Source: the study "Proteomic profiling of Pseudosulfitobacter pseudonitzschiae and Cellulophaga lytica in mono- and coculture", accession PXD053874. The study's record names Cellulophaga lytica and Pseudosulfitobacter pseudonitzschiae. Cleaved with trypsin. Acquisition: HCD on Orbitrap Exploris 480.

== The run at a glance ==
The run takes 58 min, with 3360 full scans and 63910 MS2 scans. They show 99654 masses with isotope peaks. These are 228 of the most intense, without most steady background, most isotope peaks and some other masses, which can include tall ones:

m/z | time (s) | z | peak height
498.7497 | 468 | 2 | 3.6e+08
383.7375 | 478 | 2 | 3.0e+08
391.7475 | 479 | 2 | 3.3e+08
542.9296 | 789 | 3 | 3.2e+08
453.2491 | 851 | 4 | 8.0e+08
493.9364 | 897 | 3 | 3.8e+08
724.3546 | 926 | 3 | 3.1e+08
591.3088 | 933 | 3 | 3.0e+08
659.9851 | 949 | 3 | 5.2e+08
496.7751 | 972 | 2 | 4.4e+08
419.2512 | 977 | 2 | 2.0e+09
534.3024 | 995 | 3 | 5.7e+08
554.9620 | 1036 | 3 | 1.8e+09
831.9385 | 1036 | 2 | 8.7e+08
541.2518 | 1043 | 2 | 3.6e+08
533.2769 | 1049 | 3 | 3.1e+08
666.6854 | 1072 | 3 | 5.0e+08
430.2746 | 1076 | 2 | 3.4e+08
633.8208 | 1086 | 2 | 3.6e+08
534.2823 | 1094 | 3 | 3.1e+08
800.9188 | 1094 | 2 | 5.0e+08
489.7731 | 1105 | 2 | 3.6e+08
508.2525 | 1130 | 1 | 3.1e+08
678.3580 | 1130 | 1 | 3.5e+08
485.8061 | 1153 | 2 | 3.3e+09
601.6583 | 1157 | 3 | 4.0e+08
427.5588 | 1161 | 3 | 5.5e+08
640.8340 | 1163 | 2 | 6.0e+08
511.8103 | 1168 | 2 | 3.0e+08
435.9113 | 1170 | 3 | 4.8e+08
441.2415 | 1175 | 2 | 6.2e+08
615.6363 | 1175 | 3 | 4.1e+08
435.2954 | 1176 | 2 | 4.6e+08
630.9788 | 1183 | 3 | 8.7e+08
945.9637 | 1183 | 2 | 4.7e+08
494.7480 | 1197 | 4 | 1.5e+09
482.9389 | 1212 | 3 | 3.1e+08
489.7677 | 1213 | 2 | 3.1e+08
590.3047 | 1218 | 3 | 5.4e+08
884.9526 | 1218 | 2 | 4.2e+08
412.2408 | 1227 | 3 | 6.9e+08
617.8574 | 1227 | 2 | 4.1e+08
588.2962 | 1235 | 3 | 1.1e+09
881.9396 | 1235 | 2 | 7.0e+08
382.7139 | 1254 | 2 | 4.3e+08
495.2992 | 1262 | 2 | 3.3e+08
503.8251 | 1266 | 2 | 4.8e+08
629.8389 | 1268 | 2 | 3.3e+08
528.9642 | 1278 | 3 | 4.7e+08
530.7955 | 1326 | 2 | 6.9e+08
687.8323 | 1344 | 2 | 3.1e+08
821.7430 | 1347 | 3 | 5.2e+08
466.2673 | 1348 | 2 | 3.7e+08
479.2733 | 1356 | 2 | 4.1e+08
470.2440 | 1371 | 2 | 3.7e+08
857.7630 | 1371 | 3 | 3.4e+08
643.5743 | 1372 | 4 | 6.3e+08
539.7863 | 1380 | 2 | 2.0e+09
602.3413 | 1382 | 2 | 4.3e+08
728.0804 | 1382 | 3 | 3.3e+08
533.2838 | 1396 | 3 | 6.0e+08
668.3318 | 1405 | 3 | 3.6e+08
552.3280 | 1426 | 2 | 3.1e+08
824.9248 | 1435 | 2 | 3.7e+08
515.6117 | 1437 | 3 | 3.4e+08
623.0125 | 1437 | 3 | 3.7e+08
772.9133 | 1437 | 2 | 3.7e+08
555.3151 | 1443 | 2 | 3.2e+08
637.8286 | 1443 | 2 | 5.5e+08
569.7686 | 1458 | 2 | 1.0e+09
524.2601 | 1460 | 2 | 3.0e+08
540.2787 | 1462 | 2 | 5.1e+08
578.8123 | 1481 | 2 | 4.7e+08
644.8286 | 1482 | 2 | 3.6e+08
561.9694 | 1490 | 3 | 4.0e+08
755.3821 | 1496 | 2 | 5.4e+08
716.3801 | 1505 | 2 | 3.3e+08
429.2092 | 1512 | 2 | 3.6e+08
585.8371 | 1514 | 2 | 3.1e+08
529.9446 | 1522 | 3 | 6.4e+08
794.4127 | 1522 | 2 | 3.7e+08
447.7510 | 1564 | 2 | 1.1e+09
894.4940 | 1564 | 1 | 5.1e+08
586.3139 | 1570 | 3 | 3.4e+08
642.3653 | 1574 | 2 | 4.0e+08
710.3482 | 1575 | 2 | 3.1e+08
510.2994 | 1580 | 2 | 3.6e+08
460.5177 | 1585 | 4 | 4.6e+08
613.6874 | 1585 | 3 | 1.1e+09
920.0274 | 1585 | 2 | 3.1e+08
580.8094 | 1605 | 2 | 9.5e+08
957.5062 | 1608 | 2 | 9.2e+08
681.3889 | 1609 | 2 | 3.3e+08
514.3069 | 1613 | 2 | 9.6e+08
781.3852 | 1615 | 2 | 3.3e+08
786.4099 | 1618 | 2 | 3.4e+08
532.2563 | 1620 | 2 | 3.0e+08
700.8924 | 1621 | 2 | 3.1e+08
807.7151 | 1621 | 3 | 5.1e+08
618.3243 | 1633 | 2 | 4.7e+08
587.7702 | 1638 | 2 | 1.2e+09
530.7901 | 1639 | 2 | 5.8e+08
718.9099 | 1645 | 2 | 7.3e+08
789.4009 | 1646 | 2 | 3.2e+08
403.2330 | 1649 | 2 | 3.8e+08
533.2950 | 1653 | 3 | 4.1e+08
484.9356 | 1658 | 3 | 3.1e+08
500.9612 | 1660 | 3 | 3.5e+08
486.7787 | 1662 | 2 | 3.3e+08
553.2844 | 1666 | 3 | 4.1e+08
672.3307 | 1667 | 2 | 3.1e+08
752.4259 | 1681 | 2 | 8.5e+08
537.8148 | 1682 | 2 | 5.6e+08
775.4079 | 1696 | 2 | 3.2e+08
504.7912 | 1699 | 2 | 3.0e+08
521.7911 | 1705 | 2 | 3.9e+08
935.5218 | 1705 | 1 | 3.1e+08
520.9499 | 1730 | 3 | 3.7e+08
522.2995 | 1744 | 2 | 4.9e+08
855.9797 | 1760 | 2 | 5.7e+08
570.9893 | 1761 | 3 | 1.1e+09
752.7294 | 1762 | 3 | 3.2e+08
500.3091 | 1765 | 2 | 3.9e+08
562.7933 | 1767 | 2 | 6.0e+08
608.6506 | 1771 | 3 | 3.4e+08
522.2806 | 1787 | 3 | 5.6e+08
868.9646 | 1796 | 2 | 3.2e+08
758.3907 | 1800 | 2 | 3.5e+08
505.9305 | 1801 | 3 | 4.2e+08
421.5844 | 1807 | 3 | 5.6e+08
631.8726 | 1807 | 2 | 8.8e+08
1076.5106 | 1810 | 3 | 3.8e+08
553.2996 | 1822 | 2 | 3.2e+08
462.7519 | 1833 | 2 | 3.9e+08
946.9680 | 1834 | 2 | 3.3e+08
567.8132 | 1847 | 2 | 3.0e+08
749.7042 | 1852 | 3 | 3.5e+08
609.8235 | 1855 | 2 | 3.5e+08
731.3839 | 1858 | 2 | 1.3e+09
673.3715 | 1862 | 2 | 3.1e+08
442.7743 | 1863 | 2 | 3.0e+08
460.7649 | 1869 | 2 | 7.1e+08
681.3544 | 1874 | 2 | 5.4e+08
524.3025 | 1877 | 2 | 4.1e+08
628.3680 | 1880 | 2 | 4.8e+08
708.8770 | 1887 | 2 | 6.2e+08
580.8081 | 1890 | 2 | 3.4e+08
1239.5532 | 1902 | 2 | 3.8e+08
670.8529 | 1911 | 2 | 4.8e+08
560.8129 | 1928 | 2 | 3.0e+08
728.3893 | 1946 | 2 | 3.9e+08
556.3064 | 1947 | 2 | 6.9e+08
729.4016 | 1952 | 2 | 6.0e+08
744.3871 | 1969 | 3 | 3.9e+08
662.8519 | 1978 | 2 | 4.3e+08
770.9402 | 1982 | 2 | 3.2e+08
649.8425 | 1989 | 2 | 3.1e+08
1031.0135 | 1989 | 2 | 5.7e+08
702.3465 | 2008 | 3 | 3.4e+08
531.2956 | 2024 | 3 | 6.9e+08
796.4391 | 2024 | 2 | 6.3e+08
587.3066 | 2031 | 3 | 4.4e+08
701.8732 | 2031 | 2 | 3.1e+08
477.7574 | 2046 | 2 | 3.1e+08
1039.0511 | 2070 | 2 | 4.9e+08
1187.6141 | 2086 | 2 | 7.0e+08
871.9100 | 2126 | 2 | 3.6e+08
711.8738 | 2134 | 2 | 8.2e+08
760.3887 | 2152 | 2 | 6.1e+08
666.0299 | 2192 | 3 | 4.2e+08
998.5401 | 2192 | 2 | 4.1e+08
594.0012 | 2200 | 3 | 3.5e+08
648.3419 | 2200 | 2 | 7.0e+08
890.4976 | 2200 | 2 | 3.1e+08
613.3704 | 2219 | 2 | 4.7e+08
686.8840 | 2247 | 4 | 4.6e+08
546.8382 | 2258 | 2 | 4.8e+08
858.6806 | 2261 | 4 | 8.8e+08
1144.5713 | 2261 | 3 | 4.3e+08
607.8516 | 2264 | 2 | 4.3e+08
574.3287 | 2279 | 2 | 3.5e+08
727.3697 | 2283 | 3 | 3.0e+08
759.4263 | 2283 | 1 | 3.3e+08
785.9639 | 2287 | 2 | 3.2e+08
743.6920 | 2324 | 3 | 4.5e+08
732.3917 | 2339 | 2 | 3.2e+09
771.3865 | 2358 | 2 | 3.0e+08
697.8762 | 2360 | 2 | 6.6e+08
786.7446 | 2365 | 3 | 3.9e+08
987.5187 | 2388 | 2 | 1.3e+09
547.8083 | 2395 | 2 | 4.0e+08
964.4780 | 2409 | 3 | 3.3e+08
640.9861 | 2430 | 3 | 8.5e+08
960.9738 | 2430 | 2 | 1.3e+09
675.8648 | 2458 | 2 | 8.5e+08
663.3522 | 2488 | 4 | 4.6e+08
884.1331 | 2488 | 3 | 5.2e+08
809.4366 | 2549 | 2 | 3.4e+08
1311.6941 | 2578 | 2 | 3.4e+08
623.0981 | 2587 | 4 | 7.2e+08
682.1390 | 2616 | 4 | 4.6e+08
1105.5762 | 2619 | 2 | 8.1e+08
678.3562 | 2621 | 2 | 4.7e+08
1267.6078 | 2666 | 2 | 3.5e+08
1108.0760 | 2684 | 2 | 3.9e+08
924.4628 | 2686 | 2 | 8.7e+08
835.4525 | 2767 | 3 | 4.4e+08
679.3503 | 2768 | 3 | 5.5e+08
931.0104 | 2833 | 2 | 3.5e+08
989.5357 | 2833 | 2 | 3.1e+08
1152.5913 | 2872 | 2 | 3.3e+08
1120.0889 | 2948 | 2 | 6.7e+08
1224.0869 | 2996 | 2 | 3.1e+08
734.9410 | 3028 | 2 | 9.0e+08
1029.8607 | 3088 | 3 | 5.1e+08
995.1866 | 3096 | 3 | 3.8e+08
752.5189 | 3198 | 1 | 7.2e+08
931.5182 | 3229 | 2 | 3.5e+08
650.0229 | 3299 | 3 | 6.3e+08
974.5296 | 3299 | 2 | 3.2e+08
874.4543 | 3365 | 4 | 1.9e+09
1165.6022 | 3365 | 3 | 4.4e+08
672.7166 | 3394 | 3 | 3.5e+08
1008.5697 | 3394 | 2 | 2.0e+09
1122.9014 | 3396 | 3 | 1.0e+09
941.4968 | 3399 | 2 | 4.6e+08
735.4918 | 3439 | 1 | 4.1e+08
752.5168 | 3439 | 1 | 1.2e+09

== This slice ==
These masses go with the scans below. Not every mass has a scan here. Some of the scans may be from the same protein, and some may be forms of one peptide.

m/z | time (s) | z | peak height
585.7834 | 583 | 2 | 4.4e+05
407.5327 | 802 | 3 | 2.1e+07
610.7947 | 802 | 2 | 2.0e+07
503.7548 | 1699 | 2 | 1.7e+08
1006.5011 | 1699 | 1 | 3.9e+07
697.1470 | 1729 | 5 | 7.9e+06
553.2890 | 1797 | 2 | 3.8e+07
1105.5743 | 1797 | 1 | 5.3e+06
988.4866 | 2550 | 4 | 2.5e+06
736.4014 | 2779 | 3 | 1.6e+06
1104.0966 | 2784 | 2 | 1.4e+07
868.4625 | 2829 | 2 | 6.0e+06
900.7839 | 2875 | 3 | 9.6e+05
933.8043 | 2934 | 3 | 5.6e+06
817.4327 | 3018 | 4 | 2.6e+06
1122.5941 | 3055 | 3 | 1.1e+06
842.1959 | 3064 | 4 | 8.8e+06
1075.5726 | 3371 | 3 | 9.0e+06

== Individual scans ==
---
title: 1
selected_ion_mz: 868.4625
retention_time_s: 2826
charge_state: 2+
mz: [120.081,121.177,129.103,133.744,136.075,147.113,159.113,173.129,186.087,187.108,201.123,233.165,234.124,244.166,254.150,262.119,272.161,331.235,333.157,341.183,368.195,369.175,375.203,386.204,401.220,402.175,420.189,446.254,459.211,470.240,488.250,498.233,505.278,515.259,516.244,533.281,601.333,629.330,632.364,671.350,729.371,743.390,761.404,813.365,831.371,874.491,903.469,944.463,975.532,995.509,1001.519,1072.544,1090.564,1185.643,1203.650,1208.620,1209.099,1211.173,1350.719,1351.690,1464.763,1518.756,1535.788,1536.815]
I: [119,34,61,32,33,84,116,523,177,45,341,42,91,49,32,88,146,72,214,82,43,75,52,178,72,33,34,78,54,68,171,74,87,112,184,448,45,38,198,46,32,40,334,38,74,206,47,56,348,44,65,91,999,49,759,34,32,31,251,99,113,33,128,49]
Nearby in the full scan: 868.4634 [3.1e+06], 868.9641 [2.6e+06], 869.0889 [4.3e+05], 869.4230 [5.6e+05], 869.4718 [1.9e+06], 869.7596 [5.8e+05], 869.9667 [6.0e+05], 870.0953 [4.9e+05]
Peptide call: SIANFIDTLEVSDAIK
Reliability: 99%
Protein: Adenylosuccinate lyase (Celly_0145, F0RG20)
Ion assignments:
m/z 120.081: imm(F)
m/z 129.103: y1-H2O
m/z 147.113: y1
m/z 159.113: int. VS-CO
m/z 173.129: a2
m/z 186.087: int. AN
m/z 187.108: int. VS
m/z 201.123: b2
m/z 234.124: int. NF-CO
m/z 244.166: a3
m/z 254.150: b3-H2O
m/z 262.119: int. NF
m/z 272.161: b3
m/z 331.235: y3
m/z 333.157: int. ANF
m/z 368.195: b4-H2O
m/z 369.175: b4-NH3
m/z 375.203: int. NFI
m/z 386.204: b4
m/z 459.211: int. DTLE
m/z 515.259: b5-H2O
m/z 516.244: b5-NH3
m/z 629.330: b6-NH3
m/z 632.364: y6
m/z 743.390: y7-H2O
m/z 761.404: y7
m/z 874.491: y8
m/z 1072.544: y10-H2O
m/z 1090.564: y10
m/z 1185.643: y11-H2O
m/z 1203.650: y11
m/z 1350.719: y12
m/z 1464.763: y13
m/z 1535.788: y14

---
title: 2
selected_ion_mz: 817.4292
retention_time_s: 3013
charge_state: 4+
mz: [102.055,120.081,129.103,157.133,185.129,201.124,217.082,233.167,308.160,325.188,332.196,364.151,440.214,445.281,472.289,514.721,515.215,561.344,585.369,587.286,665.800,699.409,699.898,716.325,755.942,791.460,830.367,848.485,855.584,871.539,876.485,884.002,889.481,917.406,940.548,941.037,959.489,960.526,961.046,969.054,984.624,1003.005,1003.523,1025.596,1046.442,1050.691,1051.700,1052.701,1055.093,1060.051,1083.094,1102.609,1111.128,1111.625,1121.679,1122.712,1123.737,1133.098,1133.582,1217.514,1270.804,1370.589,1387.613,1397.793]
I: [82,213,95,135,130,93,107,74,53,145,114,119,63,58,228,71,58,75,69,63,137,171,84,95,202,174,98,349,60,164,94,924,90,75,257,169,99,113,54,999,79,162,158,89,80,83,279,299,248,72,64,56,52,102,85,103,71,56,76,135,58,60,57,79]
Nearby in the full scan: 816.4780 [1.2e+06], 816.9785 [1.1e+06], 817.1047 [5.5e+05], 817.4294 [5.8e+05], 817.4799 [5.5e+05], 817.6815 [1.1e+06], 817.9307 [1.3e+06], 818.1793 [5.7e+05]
Peptide call: NPIDFENSEGNLGIANAIFEHLSAKLPISR
Reliability: 95%
Protein: Adenylosuccinate lyase (Celly_0145, F0RG20)
Ion assignments:
m/z 102.055: imm(E)
m/z 120.081: imm(F)
m/z 157.133: int. IA-CO
m/z 185.129: int. IA
m/z 201.124: int. LS
m/z 217.082: int. SE
m/z 308.160: b3-NH3
m/z 325.188: b3
m/z 332.196: int. AIF
m/z 440.214: b4
m/z 472.289: y4
m/z 561.344: y10^2
m/z 585.369: y5
m/z 587.286: b5
m/z 716.325: b6
m/z 755.942: y13^2
m/z 791.460: y14^2
m/z 830.367: b7
m/z 848.485: y15^2
m/z 871.539: y8
m/z 884.002: y16^2
m/z 917.406: b8
m/z 940.548: y17^2
m/z 969.054: y18^2
m/z 984.624: y9
m/z 1025.596: y19^2
m/z 1046.442: b9
m/z 1102.609: y21-NH3^2
m/z 1111.128: y21^2
m/z 1111.625: y21^2+i
m/z 1121.679: y10
m/z 1217.514: b11
m/z 1370.589: b13-NH3
m/z 1387.613: b13
m/z 1397.793: y12

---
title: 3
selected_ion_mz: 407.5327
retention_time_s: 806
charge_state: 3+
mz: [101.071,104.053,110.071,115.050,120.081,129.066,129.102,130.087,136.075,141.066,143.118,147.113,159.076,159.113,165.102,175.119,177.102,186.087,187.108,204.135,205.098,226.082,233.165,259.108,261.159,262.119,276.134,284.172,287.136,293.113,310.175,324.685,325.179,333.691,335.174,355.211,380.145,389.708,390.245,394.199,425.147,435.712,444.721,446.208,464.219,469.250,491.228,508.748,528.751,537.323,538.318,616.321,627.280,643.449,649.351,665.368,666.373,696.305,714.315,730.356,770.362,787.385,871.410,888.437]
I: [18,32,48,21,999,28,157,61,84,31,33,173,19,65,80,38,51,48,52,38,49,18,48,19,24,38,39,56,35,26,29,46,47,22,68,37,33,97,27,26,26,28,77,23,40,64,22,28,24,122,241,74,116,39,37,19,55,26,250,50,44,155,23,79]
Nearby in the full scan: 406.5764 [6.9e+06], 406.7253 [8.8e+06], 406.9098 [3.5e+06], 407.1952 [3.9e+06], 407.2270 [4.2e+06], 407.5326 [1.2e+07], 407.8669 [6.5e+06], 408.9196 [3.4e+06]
Peptide call: FGGATGNFNAHK
Reliability: 99%
Protein: Adenylosuccinate lyase (Celly_0145, F0RG20)
Ion assignments:
m/z 101.071: int. GA-CO
m/z 110.071: imm(H)
m/z 115.050: int. GG
m/z 120.081: imm(F)
m/z 129.066: int. GA
m/z 129.102: y1-H2O
m/z 130.087: y1-NH3
m/z 141.066: int. TG-H2O
m/z 147.113: y1
m/z 159.076: int. TG
m/z 177.102: a2
m/z 186.087: int. NA
m/z 205.098: b2
m/z 262.119: b3
m/z 284.172: y2
m/z 287.136: int. GGAT
m/z 355.211: y3
m/z 394.199: y7^2
m/z 435.712: y8-H2O^2
m/z 444.721: y8^2
m/z 469.250: y4
m/z 491.228: b6
m/z 508.748: y10^2
m/z 528.751: y11-NH3^2
m/z 616.321: y5
m/z 730.356: y6
m/z 770.362: y7-NH3
m/z 787.385: y7
m/z 871.410: y8-NH3
m/z 888.437: y8

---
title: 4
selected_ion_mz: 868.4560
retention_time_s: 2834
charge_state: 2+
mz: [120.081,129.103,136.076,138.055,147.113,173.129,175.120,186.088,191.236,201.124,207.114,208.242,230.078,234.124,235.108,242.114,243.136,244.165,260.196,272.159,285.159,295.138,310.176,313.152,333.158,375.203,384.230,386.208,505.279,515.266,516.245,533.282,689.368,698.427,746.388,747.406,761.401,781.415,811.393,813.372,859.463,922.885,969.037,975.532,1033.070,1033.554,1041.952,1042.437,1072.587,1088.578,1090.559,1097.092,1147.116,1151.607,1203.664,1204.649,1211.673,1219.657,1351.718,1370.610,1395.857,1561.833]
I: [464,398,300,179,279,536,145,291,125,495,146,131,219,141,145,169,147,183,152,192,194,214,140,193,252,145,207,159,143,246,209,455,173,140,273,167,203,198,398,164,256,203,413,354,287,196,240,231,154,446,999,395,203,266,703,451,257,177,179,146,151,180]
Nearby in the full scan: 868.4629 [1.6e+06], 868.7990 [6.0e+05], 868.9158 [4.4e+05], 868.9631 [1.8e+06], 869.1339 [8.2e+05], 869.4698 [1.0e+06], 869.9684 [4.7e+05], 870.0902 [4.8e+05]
The same precursor as scan 1 and at about the same time. Recurring here: that scan's b2, b3, b4, y1, y7, y10 and y11.
Peptide call: SIANFIDTLEVSDAIK
Reliability: 90%
Protein: Adenylosuccinate lyase (Celly_0145, F0RG20)
Ion assignments:
m/z 120.081: imm(F)
m/z 129.103: y1-H2O
m/z 147.113: y1
m/z 173.129: a2
m/z 201.124: b2
m/z 244.165: a3
m/z 260.196: y2
m/z 272.159: b3
m/z 333.158: int. ANF
m/z 375.203: int. NFI
m/z 386.208: b4
m/z 505.279: a5
m/z 515.266: b5-H2O
m/z 516.245: b5-NH3
m/z 533.282: b5
m/z 761.401: y7
m/z 859.463: precursor-H2O^2
m/z 975.532: b9
m/z 1090.559: y10
m/z 1203.664: y11

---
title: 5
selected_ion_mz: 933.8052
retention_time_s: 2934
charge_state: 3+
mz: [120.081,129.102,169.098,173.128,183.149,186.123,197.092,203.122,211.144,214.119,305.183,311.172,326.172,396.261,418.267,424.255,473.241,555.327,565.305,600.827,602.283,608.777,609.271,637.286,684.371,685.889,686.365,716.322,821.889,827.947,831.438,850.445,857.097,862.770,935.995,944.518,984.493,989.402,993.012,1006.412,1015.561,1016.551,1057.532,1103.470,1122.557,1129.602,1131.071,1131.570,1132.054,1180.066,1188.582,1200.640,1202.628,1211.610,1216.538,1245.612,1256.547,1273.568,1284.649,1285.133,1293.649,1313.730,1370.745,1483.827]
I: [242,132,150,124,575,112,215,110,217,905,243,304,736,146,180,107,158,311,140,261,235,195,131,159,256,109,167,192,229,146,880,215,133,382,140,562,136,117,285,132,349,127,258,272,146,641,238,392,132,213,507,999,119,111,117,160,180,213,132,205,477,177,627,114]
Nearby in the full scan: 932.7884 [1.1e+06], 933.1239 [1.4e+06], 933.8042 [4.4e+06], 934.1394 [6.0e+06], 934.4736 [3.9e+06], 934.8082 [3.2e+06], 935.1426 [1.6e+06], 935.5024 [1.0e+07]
Peptide call: VNPIDFENSEGNLGIANAIFEHLSAK
Reliability: 99%
Protein: Adenylosuccinate lyase (Celly_0145, F0RG20)
Ion assignments:
m/z 120.081: imm(F)
m/z 129.102: y1-H2O
m/z 183.149: int. PI-CO
m/z 186.123: a2
m/z 197.092: b2-NH3
m/z 211.144: int. PI
m/z 214.119: b2
m/z 305.183: y3
m/z 311.172: b3
m/z 326.172: int. PID
m/z 396.261: a4
m/z 418.267: y4
m/z 424.255: b4
m/z 473.241: int. PIDF
m/z 555.327: y5
m/z 565.305: y10^2
m/z 600.827: y11^2
m/z 602.283: int. PIDFE
m/z 684.371: y6
m/z 716.322: int. PIDFEN
m/z 827.947: y16^2
m/z 831.438: y7
m/z 862.770: y24^3
m/z 935.995: y18^2
m/z 944.518: y8
m/z 984.493: y19-NH3^2
m/z 993.012: y19^2
m/z 1015.561: y9
m/z 1057.532: y20^2
m/z 1122.557: y21-NH3^2
m/z 1129.602: y10
m/z 1131.071: y21^2
m/z 1131.570: y21^2+i
m/z 1180.066: y22-NH3^2
m/z 1188.582: y22^2
m/z 1200.640: y11
m/z 1284.649: y24-H2O^2
m/z 1285.133: y24-NH3^2
m/z 1293.649: y24^2
m/z 1313.730: y12
m/z 1370.745: y13
m/z 1483.827: y14

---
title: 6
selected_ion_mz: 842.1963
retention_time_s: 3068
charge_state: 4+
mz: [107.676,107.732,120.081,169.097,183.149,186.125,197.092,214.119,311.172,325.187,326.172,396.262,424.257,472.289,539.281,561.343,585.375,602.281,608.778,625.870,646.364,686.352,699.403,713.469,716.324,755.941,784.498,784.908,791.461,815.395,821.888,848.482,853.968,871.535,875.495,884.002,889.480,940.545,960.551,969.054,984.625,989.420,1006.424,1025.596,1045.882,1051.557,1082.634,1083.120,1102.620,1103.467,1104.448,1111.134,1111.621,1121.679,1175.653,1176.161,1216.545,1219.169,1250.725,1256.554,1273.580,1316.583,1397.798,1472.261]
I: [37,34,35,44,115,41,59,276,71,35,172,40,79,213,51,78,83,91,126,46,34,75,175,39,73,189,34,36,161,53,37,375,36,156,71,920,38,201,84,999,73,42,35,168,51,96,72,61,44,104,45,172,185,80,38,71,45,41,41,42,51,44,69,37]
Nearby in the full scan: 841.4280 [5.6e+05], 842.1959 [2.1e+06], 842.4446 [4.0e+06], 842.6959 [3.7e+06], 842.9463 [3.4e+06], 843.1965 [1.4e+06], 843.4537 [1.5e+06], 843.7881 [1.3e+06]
Compared with scan 2, this peptide measures about 99.07 Da heavier. Recurring here: scan 2's y13^2, y14^2, y15^2, y16^2, y17^2, y18^2, y19^2 and y21^2. Moved by the same mass: that scan's b3 to 424.257 (b4 here), b4 to 539.281 (b5 here), b5 to 686.352 (b6 here), b6 to 815.395 (b7 here), b11 to 1316.583 (b12 here).
Peptide call: VNPIDFENSEGNLGIANAIFEHLSAKLPISR
Reliability: 99%
Protein: Adenylosuccinate lyase (Celly_0145, F0RG20)
Ion assignments:
m/z 120.081: imm(F)
m/z 186.125: a2
m/z 197.092: b2-NH3
m/z 214.119: b2
m/z 311.172: b3
m/z 325.187: int. NPI
m/z 326.172: int. PID
m/z 396.262: a4
m/z 424.257: b4
m/z 472.289: y4
m/z 539.281: b5
m/z 561.343: y10^2
m/z 585.375: y5
m/z 602.281: int. PIDFE
m/z 625.870: y11^2
m/z 646.364: y18^3
m/z 686.352: b6
m/z 699.403: y12^2
m/z 713.469: y6
m/z 716.324: int. PIDFEN
m/z 755.941: y13^2
m/z 784.498: y7
m/z 791.461: y14^2
m/z 815.395: b7
m/z 848.482: y15^2
m/z 871.535: y8
m/z 875.495: y16-NH3^2
m/z 884.002: y16^2
m/z 940.545: y17^2
m/z 960.551: y18-NH3^2
m/z 969.054: y18^2
m/z 984.625: y9
m/z 1025.596: y19^2
m/z 1051.557: y29^3
m/z 1102.620: y21-NH3^2
m/z 1111.134: y21^2
m/z 1121.679: y10
m/z 1175.653: y22^2
m/z 1176.161: y22^2+i
m/z 1219.169: y23^2
m/z 1250.725: y11
m/z 1316.583: b12
m/z 1397.798: y12

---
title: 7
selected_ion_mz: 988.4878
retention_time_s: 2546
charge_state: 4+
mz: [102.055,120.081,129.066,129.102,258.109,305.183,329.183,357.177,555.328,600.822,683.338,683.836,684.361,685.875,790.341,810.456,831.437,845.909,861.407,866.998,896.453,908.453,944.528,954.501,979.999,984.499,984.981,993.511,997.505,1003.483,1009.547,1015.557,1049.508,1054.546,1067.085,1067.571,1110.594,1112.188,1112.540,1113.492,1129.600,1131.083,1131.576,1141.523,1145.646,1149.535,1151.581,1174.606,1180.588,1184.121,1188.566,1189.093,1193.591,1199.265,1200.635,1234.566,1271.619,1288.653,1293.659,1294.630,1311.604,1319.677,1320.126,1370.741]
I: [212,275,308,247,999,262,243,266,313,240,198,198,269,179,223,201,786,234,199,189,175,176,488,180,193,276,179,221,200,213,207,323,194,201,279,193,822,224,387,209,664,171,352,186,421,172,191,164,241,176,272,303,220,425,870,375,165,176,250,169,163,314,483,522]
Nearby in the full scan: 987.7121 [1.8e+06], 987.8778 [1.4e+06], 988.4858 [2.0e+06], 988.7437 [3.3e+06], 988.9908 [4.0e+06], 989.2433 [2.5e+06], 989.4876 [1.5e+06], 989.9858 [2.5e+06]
Relative to scan 5, this peptide measures about 1151.53 Da heavier. The peaks in common include that scan's y9, y10, y11, y11^2, y13, y21^2, y22^2 and y24^2.
Peptide call: AGEVGSSAMPHKVNPIDFENSEGNLGIANAIFEHLSAK
Reliability: 90%
Protein: Adenylosuccinate lyase (Celly_0145, F0RG20)
Ion assignments:
m/z 102.055: imm(E)
m/z 120.081: imm(F)
m/z 129.066: b2
m/z 129.102: y1-H2O
m/z 258.109: b3
m/z 305.183: y3
m/z 329.183: a4
m/z 357.177: b4
m/z 555.328: y5
m/z 600.822: y11^2
m/z 683.338: b14^2
m/z 683.836: b14^2+i
m/z 684.361: y6
m/z 685.875: y13^2
m/z 790.341: b9
m/z 831.437: y7
m/z 845.909: b17^2
m/z 944.528: y8
m/z 984.499: y19-NH3^2
m/z 1015.557: y9
m/z 1054.546: y29^3
m/z 1129.600: y10
m/z 1131.083: y21^2
m/z 1131.576: y21^2+i
m/z 1188.566: y22^2
m/z 1200.635: y11
m/z 1234.566: b24^2
m/z 1293.659: y24^2
m/z 1370.741: y13

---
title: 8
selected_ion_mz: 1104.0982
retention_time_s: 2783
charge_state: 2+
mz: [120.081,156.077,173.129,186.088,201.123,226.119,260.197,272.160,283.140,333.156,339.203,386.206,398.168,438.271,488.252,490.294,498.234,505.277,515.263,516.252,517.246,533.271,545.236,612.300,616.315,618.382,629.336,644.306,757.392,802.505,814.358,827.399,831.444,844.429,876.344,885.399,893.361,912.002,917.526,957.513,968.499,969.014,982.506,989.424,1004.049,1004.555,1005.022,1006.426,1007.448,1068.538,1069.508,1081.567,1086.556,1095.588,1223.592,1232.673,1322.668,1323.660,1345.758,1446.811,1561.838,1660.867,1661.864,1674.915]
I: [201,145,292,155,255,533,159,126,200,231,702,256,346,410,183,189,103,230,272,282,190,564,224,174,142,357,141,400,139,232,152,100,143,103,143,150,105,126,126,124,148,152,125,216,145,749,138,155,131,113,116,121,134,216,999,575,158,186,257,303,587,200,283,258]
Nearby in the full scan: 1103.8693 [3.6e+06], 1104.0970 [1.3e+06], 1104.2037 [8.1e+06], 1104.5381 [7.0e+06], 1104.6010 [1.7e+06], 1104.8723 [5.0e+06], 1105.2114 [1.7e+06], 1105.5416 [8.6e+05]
Relative to scan 1, the neutral mass is about 471.27 Da heavier. Recurring here: scan 1's b2, b3 and b4. Shifted by that mass: scan 1's y1 to 618.382 (y5 here), y3 to 802.505 (y7 here), y7 to 1232.673 (y11 here), y8 to 1345.758 (y12 here), y10 to 1561.838 (y14 here).
Peptide call: SIANFIDTLEVSDAIKTELK
Reliability: 99%
Protein: Adenylosuccinate lyase (Celly_0145, F0RG20)
Ion assignments:
m/z 120.081: imm(F)
m/z 173.129: a2
m/z 186.088: int. AN
m/z 201.123: b2
m/z 260.197: y2
m/z 272.160: b3
m/z 333.156: int. ANF
m/z 386.206: b4
m/z 490.294: y4
m/z 505.277: a5
m/z 515.263: b5-H2O
m/z 516.252: b5-NH3
m/z 533.271: b5
m/z 618.382: y5
m/z 629.336: b6-NH3
m/z 802.505: y7
m/z 844.429: b8-H2O
m/z 917.526: y8
m/z 957.513: b9-H2O
m/z 1004.049: y18^2
m/z 1004.555: y9
m/z 1086.556: b10-H2O
m/z 1095.588: precursor-NH3^2
m/z 1232.673: y11
m/z 1345.758: y12
m/z 1446.811: y13
m/z 1561.838: y14
m/z 1674.915: y15
Further peaks fit a co-eluting peptide: TNENGDYVLPGQDFVPQIVPLQAGEEELTH (3+, m/z 1103.87): y1 156.077, y7 814.358, y8 885.399, b8 893.361, y11 1223.592

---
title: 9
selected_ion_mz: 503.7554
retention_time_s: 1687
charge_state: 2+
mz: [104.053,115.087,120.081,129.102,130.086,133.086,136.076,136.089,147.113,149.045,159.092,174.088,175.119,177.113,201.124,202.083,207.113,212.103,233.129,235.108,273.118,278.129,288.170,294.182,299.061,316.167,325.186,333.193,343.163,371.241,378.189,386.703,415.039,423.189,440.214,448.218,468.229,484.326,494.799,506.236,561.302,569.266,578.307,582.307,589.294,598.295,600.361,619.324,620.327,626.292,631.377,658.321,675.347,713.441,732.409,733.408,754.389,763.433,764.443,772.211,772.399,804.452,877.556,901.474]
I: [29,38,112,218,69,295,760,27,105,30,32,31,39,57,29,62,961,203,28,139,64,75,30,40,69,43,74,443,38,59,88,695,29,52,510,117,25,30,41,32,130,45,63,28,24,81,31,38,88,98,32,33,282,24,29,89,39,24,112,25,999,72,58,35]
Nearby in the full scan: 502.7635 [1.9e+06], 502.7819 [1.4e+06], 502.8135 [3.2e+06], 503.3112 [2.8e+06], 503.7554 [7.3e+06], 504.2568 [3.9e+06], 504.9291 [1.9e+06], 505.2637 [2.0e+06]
Peptide call: AYPNIDWK
Reliability: 99%
Protein: Adenylosuccinate lyase (Celly_0145, F0RG20)
Ion assignments:
m/z 129.102: y1-H2O
m/z 130.086: y1-NH3
m/z 136.076: imm(Y)
m/z 147.113: y1
m/z 159.092: imm(W)
m/z 207.113: a2
m/z 212.103: int. PN
m/z 235.108: b2
m/z 316.167: y2-NH3
m/z 325.186: int. PNI
m/z 333.193: y2
m/z 343.163: int. NID
m/z 378.189: y6-NH3^2
m/z 386.703: y6^2
m/z 440.214: int. PNID
m/z 448.218: y3
m/z 468.229: y7^2
m/z 561.302: y4
m/z 626.292: int. PNIDW
m/z 658.321: y5-NH3
m/z 675.347: y5
m/z 754.389: y6-H2O
m/z 772.399: y6

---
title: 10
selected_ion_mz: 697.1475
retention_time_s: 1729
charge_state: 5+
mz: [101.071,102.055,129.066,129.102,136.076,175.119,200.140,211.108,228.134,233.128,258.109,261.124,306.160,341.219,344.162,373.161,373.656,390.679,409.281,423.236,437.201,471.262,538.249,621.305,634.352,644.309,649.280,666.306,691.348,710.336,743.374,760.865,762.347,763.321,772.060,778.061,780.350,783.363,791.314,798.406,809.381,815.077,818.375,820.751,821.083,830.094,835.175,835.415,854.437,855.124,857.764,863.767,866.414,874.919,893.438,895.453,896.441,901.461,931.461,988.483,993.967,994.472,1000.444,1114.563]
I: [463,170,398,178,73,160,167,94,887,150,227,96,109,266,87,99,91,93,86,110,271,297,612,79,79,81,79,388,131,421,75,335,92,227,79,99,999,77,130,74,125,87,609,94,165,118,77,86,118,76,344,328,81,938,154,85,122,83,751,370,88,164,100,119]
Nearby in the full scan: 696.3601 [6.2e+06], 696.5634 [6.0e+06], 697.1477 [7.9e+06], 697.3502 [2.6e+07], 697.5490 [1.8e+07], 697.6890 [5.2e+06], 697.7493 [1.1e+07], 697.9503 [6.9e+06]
Peptide call: not identified

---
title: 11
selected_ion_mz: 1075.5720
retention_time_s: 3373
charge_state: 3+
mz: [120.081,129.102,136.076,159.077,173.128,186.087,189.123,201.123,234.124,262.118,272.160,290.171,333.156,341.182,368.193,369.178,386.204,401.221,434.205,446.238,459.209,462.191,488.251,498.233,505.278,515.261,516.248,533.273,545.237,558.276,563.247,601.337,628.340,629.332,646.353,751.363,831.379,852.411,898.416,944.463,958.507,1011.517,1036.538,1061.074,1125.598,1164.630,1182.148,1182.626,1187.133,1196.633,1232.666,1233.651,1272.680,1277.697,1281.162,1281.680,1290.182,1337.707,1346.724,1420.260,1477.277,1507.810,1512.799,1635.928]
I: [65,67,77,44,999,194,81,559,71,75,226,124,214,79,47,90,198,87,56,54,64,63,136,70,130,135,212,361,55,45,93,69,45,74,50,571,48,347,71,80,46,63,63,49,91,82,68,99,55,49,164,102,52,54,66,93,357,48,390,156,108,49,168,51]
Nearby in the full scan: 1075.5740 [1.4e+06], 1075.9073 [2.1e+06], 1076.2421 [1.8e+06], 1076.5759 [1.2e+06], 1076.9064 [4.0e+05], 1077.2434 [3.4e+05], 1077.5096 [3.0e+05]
Against scan 8, this peptide measures about 1017.51 Da heavier. Recurring here: scan 8's b2, b3, b4 and b5. Moved by the same mass, divided by the ion's charge: that scan's y2 to 1277.697 (y12 here), y4 to 1507.810 (y14 here), y18^2 to 1512.799 (y28^2 here).
Peptide call: SIANFIDTLEVSDAIKTELKAITPSNYTGI
Reliability: 99%
Protein: Adenylosuccinate lyase (Celly_0145, F0RG20)
Ion assignments:
m/z 120.081: imm(F)
m/z 136.076: imm(Y)
m/z 159.077: int. TG
m/z 173.128: a2
m/z 186.087: int. AN
m/z 189.123: y2
m/z 201.123: b2
m/z 234.124: int. NF-CO
m/z 262.118: int. NF
m/z 272.160: b3
m/z 290.171: y3
m/z 333.156: int. ANF
m/z 368.193: b4-H2O
m/z 369.178: b4-NH3
m/z 386.204: b4
m/z 446.238: int. IANF
m/z 459.209: int. DTLE
m/z 505.278: a5
m/z 515.261: b5-H2O
m/z 516.248: b5-NH3
m/z 533.273: b5
m/z 563.247: int. PSNYT
m/z 628.340: b6-H2O
m/z 629.332: b6-NH3
m/z 646.353: b6
m/z 751.363: y7
m/z 852.411: y8
m/z 1036.538: y10
m/z 1061.074: y20^2
m/z 1125.598: y21^2
m/z 1164.630: y11
m/z 1182.148: y22^2
m/z 1187.133: b22^2
m/z 1232.666: y23^2
m/z 1277.697: y12
m/z 1281.162: y24-H2O^2
m/z 1281.680: y24-NH3^2
m/z 1290.182: y24^2
m/z 1337.707: y25-H2O^2
m/z 1346.724: y25^2
m/z 1420.260: y26^2
m/z 1477.277: y27^2
m/z 1507.810: y14
m/z 1512.799: y28^2

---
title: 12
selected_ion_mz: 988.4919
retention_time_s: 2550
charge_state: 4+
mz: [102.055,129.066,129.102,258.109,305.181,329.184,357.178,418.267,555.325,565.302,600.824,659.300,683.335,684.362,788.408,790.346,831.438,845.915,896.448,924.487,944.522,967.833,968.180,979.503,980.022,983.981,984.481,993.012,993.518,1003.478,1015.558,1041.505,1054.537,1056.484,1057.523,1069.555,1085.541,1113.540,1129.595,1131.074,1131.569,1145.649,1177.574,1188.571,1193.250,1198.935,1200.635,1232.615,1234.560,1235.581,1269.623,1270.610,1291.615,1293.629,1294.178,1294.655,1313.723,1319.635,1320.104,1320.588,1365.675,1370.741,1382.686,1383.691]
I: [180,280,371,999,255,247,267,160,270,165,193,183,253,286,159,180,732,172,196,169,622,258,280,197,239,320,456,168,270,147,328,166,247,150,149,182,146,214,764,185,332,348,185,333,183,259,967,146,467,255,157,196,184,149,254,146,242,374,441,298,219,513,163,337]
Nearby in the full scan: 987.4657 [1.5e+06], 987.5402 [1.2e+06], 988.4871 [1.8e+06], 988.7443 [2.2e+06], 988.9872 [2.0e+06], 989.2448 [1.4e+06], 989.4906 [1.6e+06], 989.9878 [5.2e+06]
Same precursor as scan 7 and at about the same time. The peaks in common include that scan's y9, y10, y11, y11^2, y13, y21^2, y22^2 and y29^3.
Peptide call: AGEVGSSAMPHKVNPIDFENSEGNLGIANAIFEHLSAK
Reliability: 99%
Protein: Adenylosuccinate lyase (Celly_0145, F0RG20)
Ion assignments:
m/z 102.055: imm(E)
m/z 129.066: b2
m/z 129.102: y1-H2O
m/z 258.109: b3
m/z 305.181: y3
m/z 329.184: a4
m/z 357.178: b4
m/z 418.267: y4
m/z 555.325: y5
m/z 565.302: y10^2
m/z 600.824: y11^2
m/z 659.300: b8
m/z 683.335: b14^2
m/z 684.362: y6
m/z 788.408: b16^2
m/z 790.346: b9
m/z 831.438: y7
m/z 845.915: b17^2
m/z 944.522: y8
m/z 983.981: b19^2
m/z 984.481: y19-NH3^2
m/z 993.012: y19^2
m/z 993.518: y19^2+i
m/z 1015.558: y9
m/z 1054.537: y29^3
m/z 1057.523: y20^2
m/z 1129.595: y10
m/z 1131.074: y21^2
m/z 1131.569: y21^2+i
m/z 1188.571: y22^2
m/z 1198.935: y34^3
m/z 1200.635: y11
m/z 1234.560: b24^2
m/z 1293.629: y24^2
m/z 1313.723: y12
m/z 1319.635: b26^2
m/z 1365.675: b14
m/z 1370.741: y13

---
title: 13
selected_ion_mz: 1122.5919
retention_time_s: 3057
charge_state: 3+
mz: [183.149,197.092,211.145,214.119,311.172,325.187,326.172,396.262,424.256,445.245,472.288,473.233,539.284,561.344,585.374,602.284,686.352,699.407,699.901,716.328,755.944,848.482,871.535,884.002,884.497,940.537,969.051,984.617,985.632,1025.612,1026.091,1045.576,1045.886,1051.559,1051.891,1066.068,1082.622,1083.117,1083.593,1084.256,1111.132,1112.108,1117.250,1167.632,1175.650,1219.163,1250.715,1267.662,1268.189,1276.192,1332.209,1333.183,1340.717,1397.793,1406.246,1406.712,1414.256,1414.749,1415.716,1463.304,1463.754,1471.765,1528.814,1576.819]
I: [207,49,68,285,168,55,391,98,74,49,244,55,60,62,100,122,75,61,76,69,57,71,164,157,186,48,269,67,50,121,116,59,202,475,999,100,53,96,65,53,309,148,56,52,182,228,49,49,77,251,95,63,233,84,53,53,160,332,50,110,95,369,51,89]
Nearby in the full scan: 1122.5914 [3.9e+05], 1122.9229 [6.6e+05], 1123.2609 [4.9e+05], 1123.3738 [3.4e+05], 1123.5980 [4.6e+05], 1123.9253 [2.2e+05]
Same neutral mass as scan 6, at another charge and at about the same time. The peaks in common include scan 6's y16^2, y17^2, y18^2, y19^2, y21^2, y22^2, y23^2 and y29^3.
Peptide call: VNPIDFENSEGNLGIANAIFEHLSAKLPISR
Reliability: 99%
Protein: Adenylosuccinate lyase (Celly_0145, F0RG20)
Ion assignments:
m/z 183.149: int. PI-CO
m/z 197.092: b2-NH3
m/z 211.145: int. PI
m/z 214.119: b2
m/z 311.172: b3
m/z 325.187: int. NPI
m/z 326.172: int. PID
m/z 396.262: a4
m/z 424.256: b4
m/z 472.288: y4
m/z 539.284: b5
m/z 561.344: y10^2
m/z 585.374: y5
m/z 602.284: int. PIDFE
m/z 686.352: b6
m/z 699.407: y12^2
m/z 716.328: int. PIDFEN
m/z 755.944: y13^2
m/z 848.482: y15^2
m/z 871.535: y8
m/z 884.002: y16^2
m/z 884.497: y16^2+i
m/z 940.537: y17^2
m/z 969.051: y18^2
m/z 984.617: y9
m/z 1025.612: y19^2
m/z 1051.559: y29^3
m/z 1051.891: y29^3+i
m/z 1082.622: y20^2
m/z 1083.117: y20^2+i
m/z 1111.132: y21^2
m/z 1175.650: y22^2
m/z 1219.163: y23^2
m/z 1250.715: y11
m/z 1267.662: y24-NH3^2
m/z 1276.192: y24^2
m/z 1332.209: y25-NH3^2
m/z 1340.717: y25^2
m/z 1397.793: y12
m/z 1414.256: y26^2
m/z 1414.749: y26^2+i
m/z 1471.765: y27^2
m/z 1576.819: y29^2

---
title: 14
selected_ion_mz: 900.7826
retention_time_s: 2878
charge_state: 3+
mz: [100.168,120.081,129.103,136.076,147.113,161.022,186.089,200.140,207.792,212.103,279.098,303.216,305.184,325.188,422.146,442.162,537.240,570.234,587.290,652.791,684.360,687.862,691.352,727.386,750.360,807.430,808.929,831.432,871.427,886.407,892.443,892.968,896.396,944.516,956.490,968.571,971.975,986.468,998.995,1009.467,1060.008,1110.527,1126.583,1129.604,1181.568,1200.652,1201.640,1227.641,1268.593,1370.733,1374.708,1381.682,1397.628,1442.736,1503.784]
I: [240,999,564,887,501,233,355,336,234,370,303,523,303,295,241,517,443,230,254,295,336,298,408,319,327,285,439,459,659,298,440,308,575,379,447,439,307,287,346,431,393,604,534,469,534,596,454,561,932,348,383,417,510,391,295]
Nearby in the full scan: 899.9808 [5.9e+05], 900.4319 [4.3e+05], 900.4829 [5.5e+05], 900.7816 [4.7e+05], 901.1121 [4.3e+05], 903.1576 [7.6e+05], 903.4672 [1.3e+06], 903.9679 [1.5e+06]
Compared with scan 5, the neutral mass is about 99.07 Da lighter. Recurring here: scan 5's y3, y6, y7, y8, y10, y11 and y13. Shifted by that mass: scan 5's b3 to 212.103 (b2 here), b4 to 325.188 (b3 here).
Peptide call: NPIDFENSEGNLGIANAIFEHLSAK
Reliability: 90%
Protein: Adenylosuccinate lyase (Celly_0145, F0RG20)
Ion assignments:
m/z 120.081: imm(F)
m/z 129.103: y1-H2O
m/z 147.113: y1
m/z 200.140: y2-H2O
m/z 212.103: b2
m/z 305.184: y3
m/z 325.188: b3
m/z 587.290: b5
m/z 684.360: y6
m/z 831.432: y7
m/z 944.516: y8
m/z 1129.604: y10
m/z 1200.652: y11
m/z 1268.593: b24-H2O^2
m/z 1370.733: y13

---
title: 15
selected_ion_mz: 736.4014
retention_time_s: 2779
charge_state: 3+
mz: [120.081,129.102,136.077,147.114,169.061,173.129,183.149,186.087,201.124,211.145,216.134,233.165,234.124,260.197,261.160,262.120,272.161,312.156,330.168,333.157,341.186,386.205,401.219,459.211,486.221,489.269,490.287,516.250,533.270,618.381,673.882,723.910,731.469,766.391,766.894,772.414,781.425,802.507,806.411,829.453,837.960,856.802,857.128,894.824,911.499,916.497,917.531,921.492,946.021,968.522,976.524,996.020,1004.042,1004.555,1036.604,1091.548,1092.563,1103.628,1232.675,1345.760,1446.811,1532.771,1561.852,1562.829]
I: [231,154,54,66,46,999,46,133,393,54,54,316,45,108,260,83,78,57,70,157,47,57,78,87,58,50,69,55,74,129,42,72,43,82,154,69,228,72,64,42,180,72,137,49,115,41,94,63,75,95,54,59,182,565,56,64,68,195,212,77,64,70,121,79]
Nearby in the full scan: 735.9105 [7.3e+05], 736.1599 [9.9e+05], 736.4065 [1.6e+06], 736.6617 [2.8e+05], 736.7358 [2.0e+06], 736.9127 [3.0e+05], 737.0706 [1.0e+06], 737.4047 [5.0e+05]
The same neutral mass as scan 8, in a different charge state and at about the same time. Shared peaks include scan 8's y7, y8, y9, y11, y12, y13, y14 and y18^2.
Peptide call: SIANFIDTLEVSDAIKTELK
Reliability: 99%
Protein: Adenylosuccinate lyase (Celly_0145, F0RG20)
Ion assignments:
m/z 120.081: imm(F)
m/z 129.102: y1-H2O
m/z 147.114: y1
m/z 173.129: a2
m/z 186.087: int. AN
m/z 201.124: b2
m/z 233.165: int. FI-CO
m/z 234.124: int. NF-CO
m/z 260.197: y2
m/z 261.160: int. FI
m/z 262.120: int. NF
m/z 272.161: b3
m/z 312.156: int. IDT-H2O
m/z 330.168: int. IDT
m/z 333.157: int. ANF
m/z 386.205: b4
m/z 459.211: int. DTLE
m/z 490.287: y4
m/z 516.250: b5-NH3
m/z 533.270: b5
m/z 618.381: y5
m/z 723.910: y13^2
m/z 731.469: y6
m/z 772.414: y14-H2O^2
m/z 781.425: y14^2
m/z 802.507: y7
m/z 829.453: y15-NH3^2
m/z 837.960: y15^2
m/z 911.499: y16^2
m/z 917.531: y8
m/z 968.522: y17^2
m/z 1004.042: y18^2
m/z 1004.555: y9
m/z 1103.628: y10
m/z 1232.675: y11
m/z 1345.760: y12
m/z 1446.811: y13
m/z 1561.852: y14

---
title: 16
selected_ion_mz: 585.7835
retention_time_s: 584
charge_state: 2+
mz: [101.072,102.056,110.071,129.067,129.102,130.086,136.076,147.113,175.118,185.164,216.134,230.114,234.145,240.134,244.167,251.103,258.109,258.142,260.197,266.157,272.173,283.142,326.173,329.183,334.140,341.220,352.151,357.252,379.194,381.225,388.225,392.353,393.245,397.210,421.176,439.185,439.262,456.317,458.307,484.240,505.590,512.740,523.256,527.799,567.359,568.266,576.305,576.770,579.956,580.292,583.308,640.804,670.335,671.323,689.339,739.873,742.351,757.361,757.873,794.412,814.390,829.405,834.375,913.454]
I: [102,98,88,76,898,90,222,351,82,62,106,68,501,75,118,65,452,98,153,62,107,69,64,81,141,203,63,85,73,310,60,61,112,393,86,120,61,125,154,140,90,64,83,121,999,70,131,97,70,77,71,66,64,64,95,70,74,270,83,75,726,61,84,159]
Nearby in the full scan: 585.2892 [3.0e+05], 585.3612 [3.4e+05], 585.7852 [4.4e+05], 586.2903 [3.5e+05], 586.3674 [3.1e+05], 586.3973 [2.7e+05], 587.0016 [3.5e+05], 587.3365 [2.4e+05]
Peptide call: AGEVGSSAMPHK
Reliability: 99%
Protein: Adenylosuccinate lyase (Celly_0145, F0RG20)
Ion assignments:
m/z 101.072: a2
m/z 102.056: imm(E)
m/z 110.071: imm(H)
m/z 129.067: b2
m/z 129.102: y1-H2O
m/z 130.086: y1-NH3
m/z 147.113: y1
m/z 230.114: a3
m/z 258.109: b3
m/z 381.225: y3
m/z 583.308: y5
m/z 670.335: y6
m/z 757.361: y7
m/z 814.390: y8
m/z 913.454: y9

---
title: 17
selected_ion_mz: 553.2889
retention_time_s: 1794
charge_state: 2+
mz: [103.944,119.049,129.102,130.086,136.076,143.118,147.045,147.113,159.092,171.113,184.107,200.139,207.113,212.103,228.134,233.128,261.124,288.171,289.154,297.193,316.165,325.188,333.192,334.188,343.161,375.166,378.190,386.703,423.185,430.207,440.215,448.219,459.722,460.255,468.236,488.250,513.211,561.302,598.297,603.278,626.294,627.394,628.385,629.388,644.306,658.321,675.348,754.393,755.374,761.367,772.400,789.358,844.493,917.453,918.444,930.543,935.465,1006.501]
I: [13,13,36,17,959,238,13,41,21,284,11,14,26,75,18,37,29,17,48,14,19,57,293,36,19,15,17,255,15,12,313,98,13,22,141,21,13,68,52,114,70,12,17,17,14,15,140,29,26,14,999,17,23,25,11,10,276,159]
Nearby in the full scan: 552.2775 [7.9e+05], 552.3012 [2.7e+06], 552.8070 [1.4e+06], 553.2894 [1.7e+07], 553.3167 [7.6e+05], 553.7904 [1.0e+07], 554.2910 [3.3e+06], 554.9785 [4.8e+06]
Against scan 9, the neutral mass is about 99.07 Da heavier. The peaks in common include that scan's y1, y2, y3, y4, y5, y6, y6^2 and y7^2.
Peptide call: VAYPNIDWK
Reliability: 99%
Protein: Adenylosuccinate lyase (Celly_0145, F0RG20)
Ion assignments:
m/z 129.102: y1-H2O
m/z 130.086: y1-NH3
m/z 136.076: imm(Y)
m/z 143.118: a2
m/z 147.113: y1
m/z 159.092: imm(W)
m/z 171.113: b2
m/z 184.107: int. PN-CO
m/z 200.139: int. NI-CO
m/z 212.103: int. PN
m/z 228.134: int. NI
m/z 233.128: int. YP-CO
m/z 261.124: int. YP
m/z 316.165: b3-H2O
m/z 325.188: int. PNI
m/z 333.192: y2
m/z 343.161: int. NID
m/z 375.166: int. YPN
m/z 378.190: y6-NH3^2
m/z 386.703: y6^2
m/z 430.207: y3-H2O
m/z 440.215: int. PNID
m/z 448.219: y3
m/z 459.722: y7-NH3^2
m/z 468.236: y7^2
m/z 488.250: int. YPNI
m/z 561.302: y4
m/z 626.294: int. PNIDW
m/z 658.321: y5-NH3
m/z 675.348: y5
m/z 754.393: y6-H2O
m/z 755.374: b7-H2O
m/z 772.400: y6
m/z 917.453: y7-H2O
m/z 918.444: y7-NH3
m/z 935.465: y7
m/z 1006.501: y8

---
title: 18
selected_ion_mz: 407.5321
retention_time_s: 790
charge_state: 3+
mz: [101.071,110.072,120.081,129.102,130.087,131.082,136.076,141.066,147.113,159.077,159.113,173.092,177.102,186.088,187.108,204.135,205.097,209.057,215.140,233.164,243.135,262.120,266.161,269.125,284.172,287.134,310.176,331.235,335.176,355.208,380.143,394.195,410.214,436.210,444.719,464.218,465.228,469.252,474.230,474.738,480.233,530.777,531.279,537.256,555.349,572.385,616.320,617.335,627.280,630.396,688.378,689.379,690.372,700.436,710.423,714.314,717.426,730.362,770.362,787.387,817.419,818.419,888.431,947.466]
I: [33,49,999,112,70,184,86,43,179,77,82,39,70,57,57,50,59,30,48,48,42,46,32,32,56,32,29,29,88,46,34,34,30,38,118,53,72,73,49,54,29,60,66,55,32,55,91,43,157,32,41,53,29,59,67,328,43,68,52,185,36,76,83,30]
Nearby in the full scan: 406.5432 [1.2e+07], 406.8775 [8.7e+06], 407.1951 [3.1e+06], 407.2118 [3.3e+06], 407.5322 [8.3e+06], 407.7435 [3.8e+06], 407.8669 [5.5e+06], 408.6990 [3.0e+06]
The same precursor as scan 3 and at about the same time. Shared peaks include that scan's y3, y4, y5, y6, y7, y7^2, y8 and y8^2.
Peptide call: FGGATGNFNAHK
Reliability: 99%
Protein: Adenylosuccinate lyase (Celly_0145, F0RG20)
Ion assignments:
m/z 110.072: imm(H)
m/z 120.081: imm(F)
m/z 129.102: y1-H2O
m/z 130.087: y1-NH3
m/z 131.082: int. TG-CO
m/z 141.066: int. TG-H2O
m/z 147.113: y1
m/z 159.077: int. TG
m/z 173.092: int. AT
m/z 177.102: a2
m/z 186.088: int. NA
m/z 205.097: b2
m/z 262.120: b3
m/z 266.161: y2-H2O
m/z 284.172: y2
m/z 287.134: int. GGAT
m/z 355.208: y3
m/z 394.195: y7^2
m/z 436.210: y8-NH3^2
m/z 444.719: y8^2
m/z 469.252: y4
m/z 480.233: y9^2
m/z 537.256: y11^2
m/z 616.320: y5
m/z 730.362: y6
m/z 770.362: y7-NH3
m/z 787.387: y7
m/z 888.431: y8

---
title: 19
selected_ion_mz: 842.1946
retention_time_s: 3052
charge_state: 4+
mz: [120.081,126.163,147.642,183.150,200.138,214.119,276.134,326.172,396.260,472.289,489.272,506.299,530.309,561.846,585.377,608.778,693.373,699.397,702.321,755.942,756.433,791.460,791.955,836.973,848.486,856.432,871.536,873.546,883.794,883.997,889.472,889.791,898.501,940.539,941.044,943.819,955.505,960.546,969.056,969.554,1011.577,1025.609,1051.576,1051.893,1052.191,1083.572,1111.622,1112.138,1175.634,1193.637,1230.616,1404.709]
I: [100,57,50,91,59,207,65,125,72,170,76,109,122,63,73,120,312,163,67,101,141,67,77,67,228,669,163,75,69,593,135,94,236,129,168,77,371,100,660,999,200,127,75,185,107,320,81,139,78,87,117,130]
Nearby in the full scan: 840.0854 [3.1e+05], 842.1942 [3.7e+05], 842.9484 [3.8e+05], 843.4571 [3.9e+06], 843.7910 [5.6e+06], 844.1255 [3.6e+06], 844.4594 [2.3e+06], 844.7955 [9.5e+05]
Same neutral mass as scan 13, in a different charge state and at about the same time. The peaks in common include that scan's y12^2, y13^2, y15^2, y16^2, y17^2, y18^2, y19^2 and y22^2.
Peptide call: VNPIDFENSEGNLGIANAIFEHLSAKLPISR
Reliability: 90%
Protein: Adenylosuccinate lyase (Celly_0145, F0RG20)
Ion assignments:
m/z 120.081: imm(F)
m/z 214.119: b2
m/z 326.172: int. PID
m/z 472.289: y4
m/z 585.377: y5
m/z 699.397: y12^2
m/z 755.942: y13^2
m/z 791.460: y14^2
m/z 791.955: y14^2+i
m/z 848.486: y15^2
m/z 871.536: y8
m/z 883.997: y16^2
m/z 940.539: y17^2
m/z 941.044: y17^2+i
m/z 960.546: y18-NH3^2
m/z 969.056: y18^2
m/z 969.554: y18^2+i
m/z 1025.609: y19^2
m/z 1175.634: y22^2

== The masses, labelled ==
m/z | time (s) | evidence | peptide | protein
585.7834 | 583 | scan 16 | AGEVGSSAMPHK | Adenylosuccinate lyase (F0RG20)
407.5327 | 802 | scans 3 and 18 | FGGATGNFNAHK | Adenylosuccinate lyase (F0RG20)
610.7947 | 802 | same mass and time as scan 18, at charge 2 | FGGATGNFNAHK | Adenylosuccinate lyase (F0RG20)
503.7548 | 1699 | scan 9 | AYPNIDWK | Adenylosuccinate lyase (F0RG20)
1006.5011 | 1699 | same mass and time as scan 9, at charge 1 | AYPNIDWK | Adenylosuccinate lyase (F0RG20)
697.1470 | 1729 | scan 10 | unknown | -
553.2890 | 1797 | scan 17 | VAYPNIDWK | Adenylosuccinate lyase (F0RG20)
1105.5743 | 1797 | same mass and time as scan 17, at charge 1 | VAYPNIDWK | Adenylosuccinate lyase (F0RG20)
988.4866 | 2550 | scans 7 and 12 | AGEVGSSAMPHKVNPIDFENSEGNLGIANAIFEHLSAK | Adenylosuccinate lyase (F0RG20)
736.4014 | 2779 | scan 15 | SIANFIDTLEVSDAIKTELK | Adenylosuccinate lyase (F0RG20)
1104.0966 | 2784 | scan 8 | SIANFIDTLEVSDAIKTELK | Adenylosuccinate lyase (F0RG20)
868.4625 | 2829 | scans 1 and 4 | SIANFIDTLEVSDAIK | Adenylosuccinate lyase (F0RG20)
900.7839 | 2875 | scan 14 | NPIDFENSEGNLGIANAIFEHLSAK | Adenylosuccinate lyase (F0RG20)
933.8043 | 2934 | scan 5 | VNPIDFENSEGNLGIANAIFEHLSAK | Adenylosuccinate lyase (F0RG20)
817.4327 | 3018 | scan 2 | NPIDFENSEGNLGIANAIFEHLSAKLPISR | Adenylosuccinate lyase (F0RG20)
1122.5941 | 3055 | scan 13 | VNPIDFENSEGNLGIANAIFEHLSAKLPISR | Adenylosuccinate lyase (F0RG20)
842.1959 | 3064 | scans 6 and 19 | VNPIDFENSEGNLGIANAIFEHLSAKLPISR | Adenylosuccinate lyase (F0RG20)
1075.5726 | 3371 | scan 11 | SIANFIDTLEVSDAIKTELKAITPSNYTGI | Adenylosuccinate lyase (F0RG20)

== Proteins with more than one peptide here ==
- Scans 1, 2, 3, 4, 5, 6, 7, 8, 9, 11, 12, 13, 14, 15, 16, 17, 18 and 19: 12 peptides of Adenylosuccinate lyase (Celly_0145, F0RG20). These scans cover residues 205-225, 289-331 and 418-447 of its 447 residues.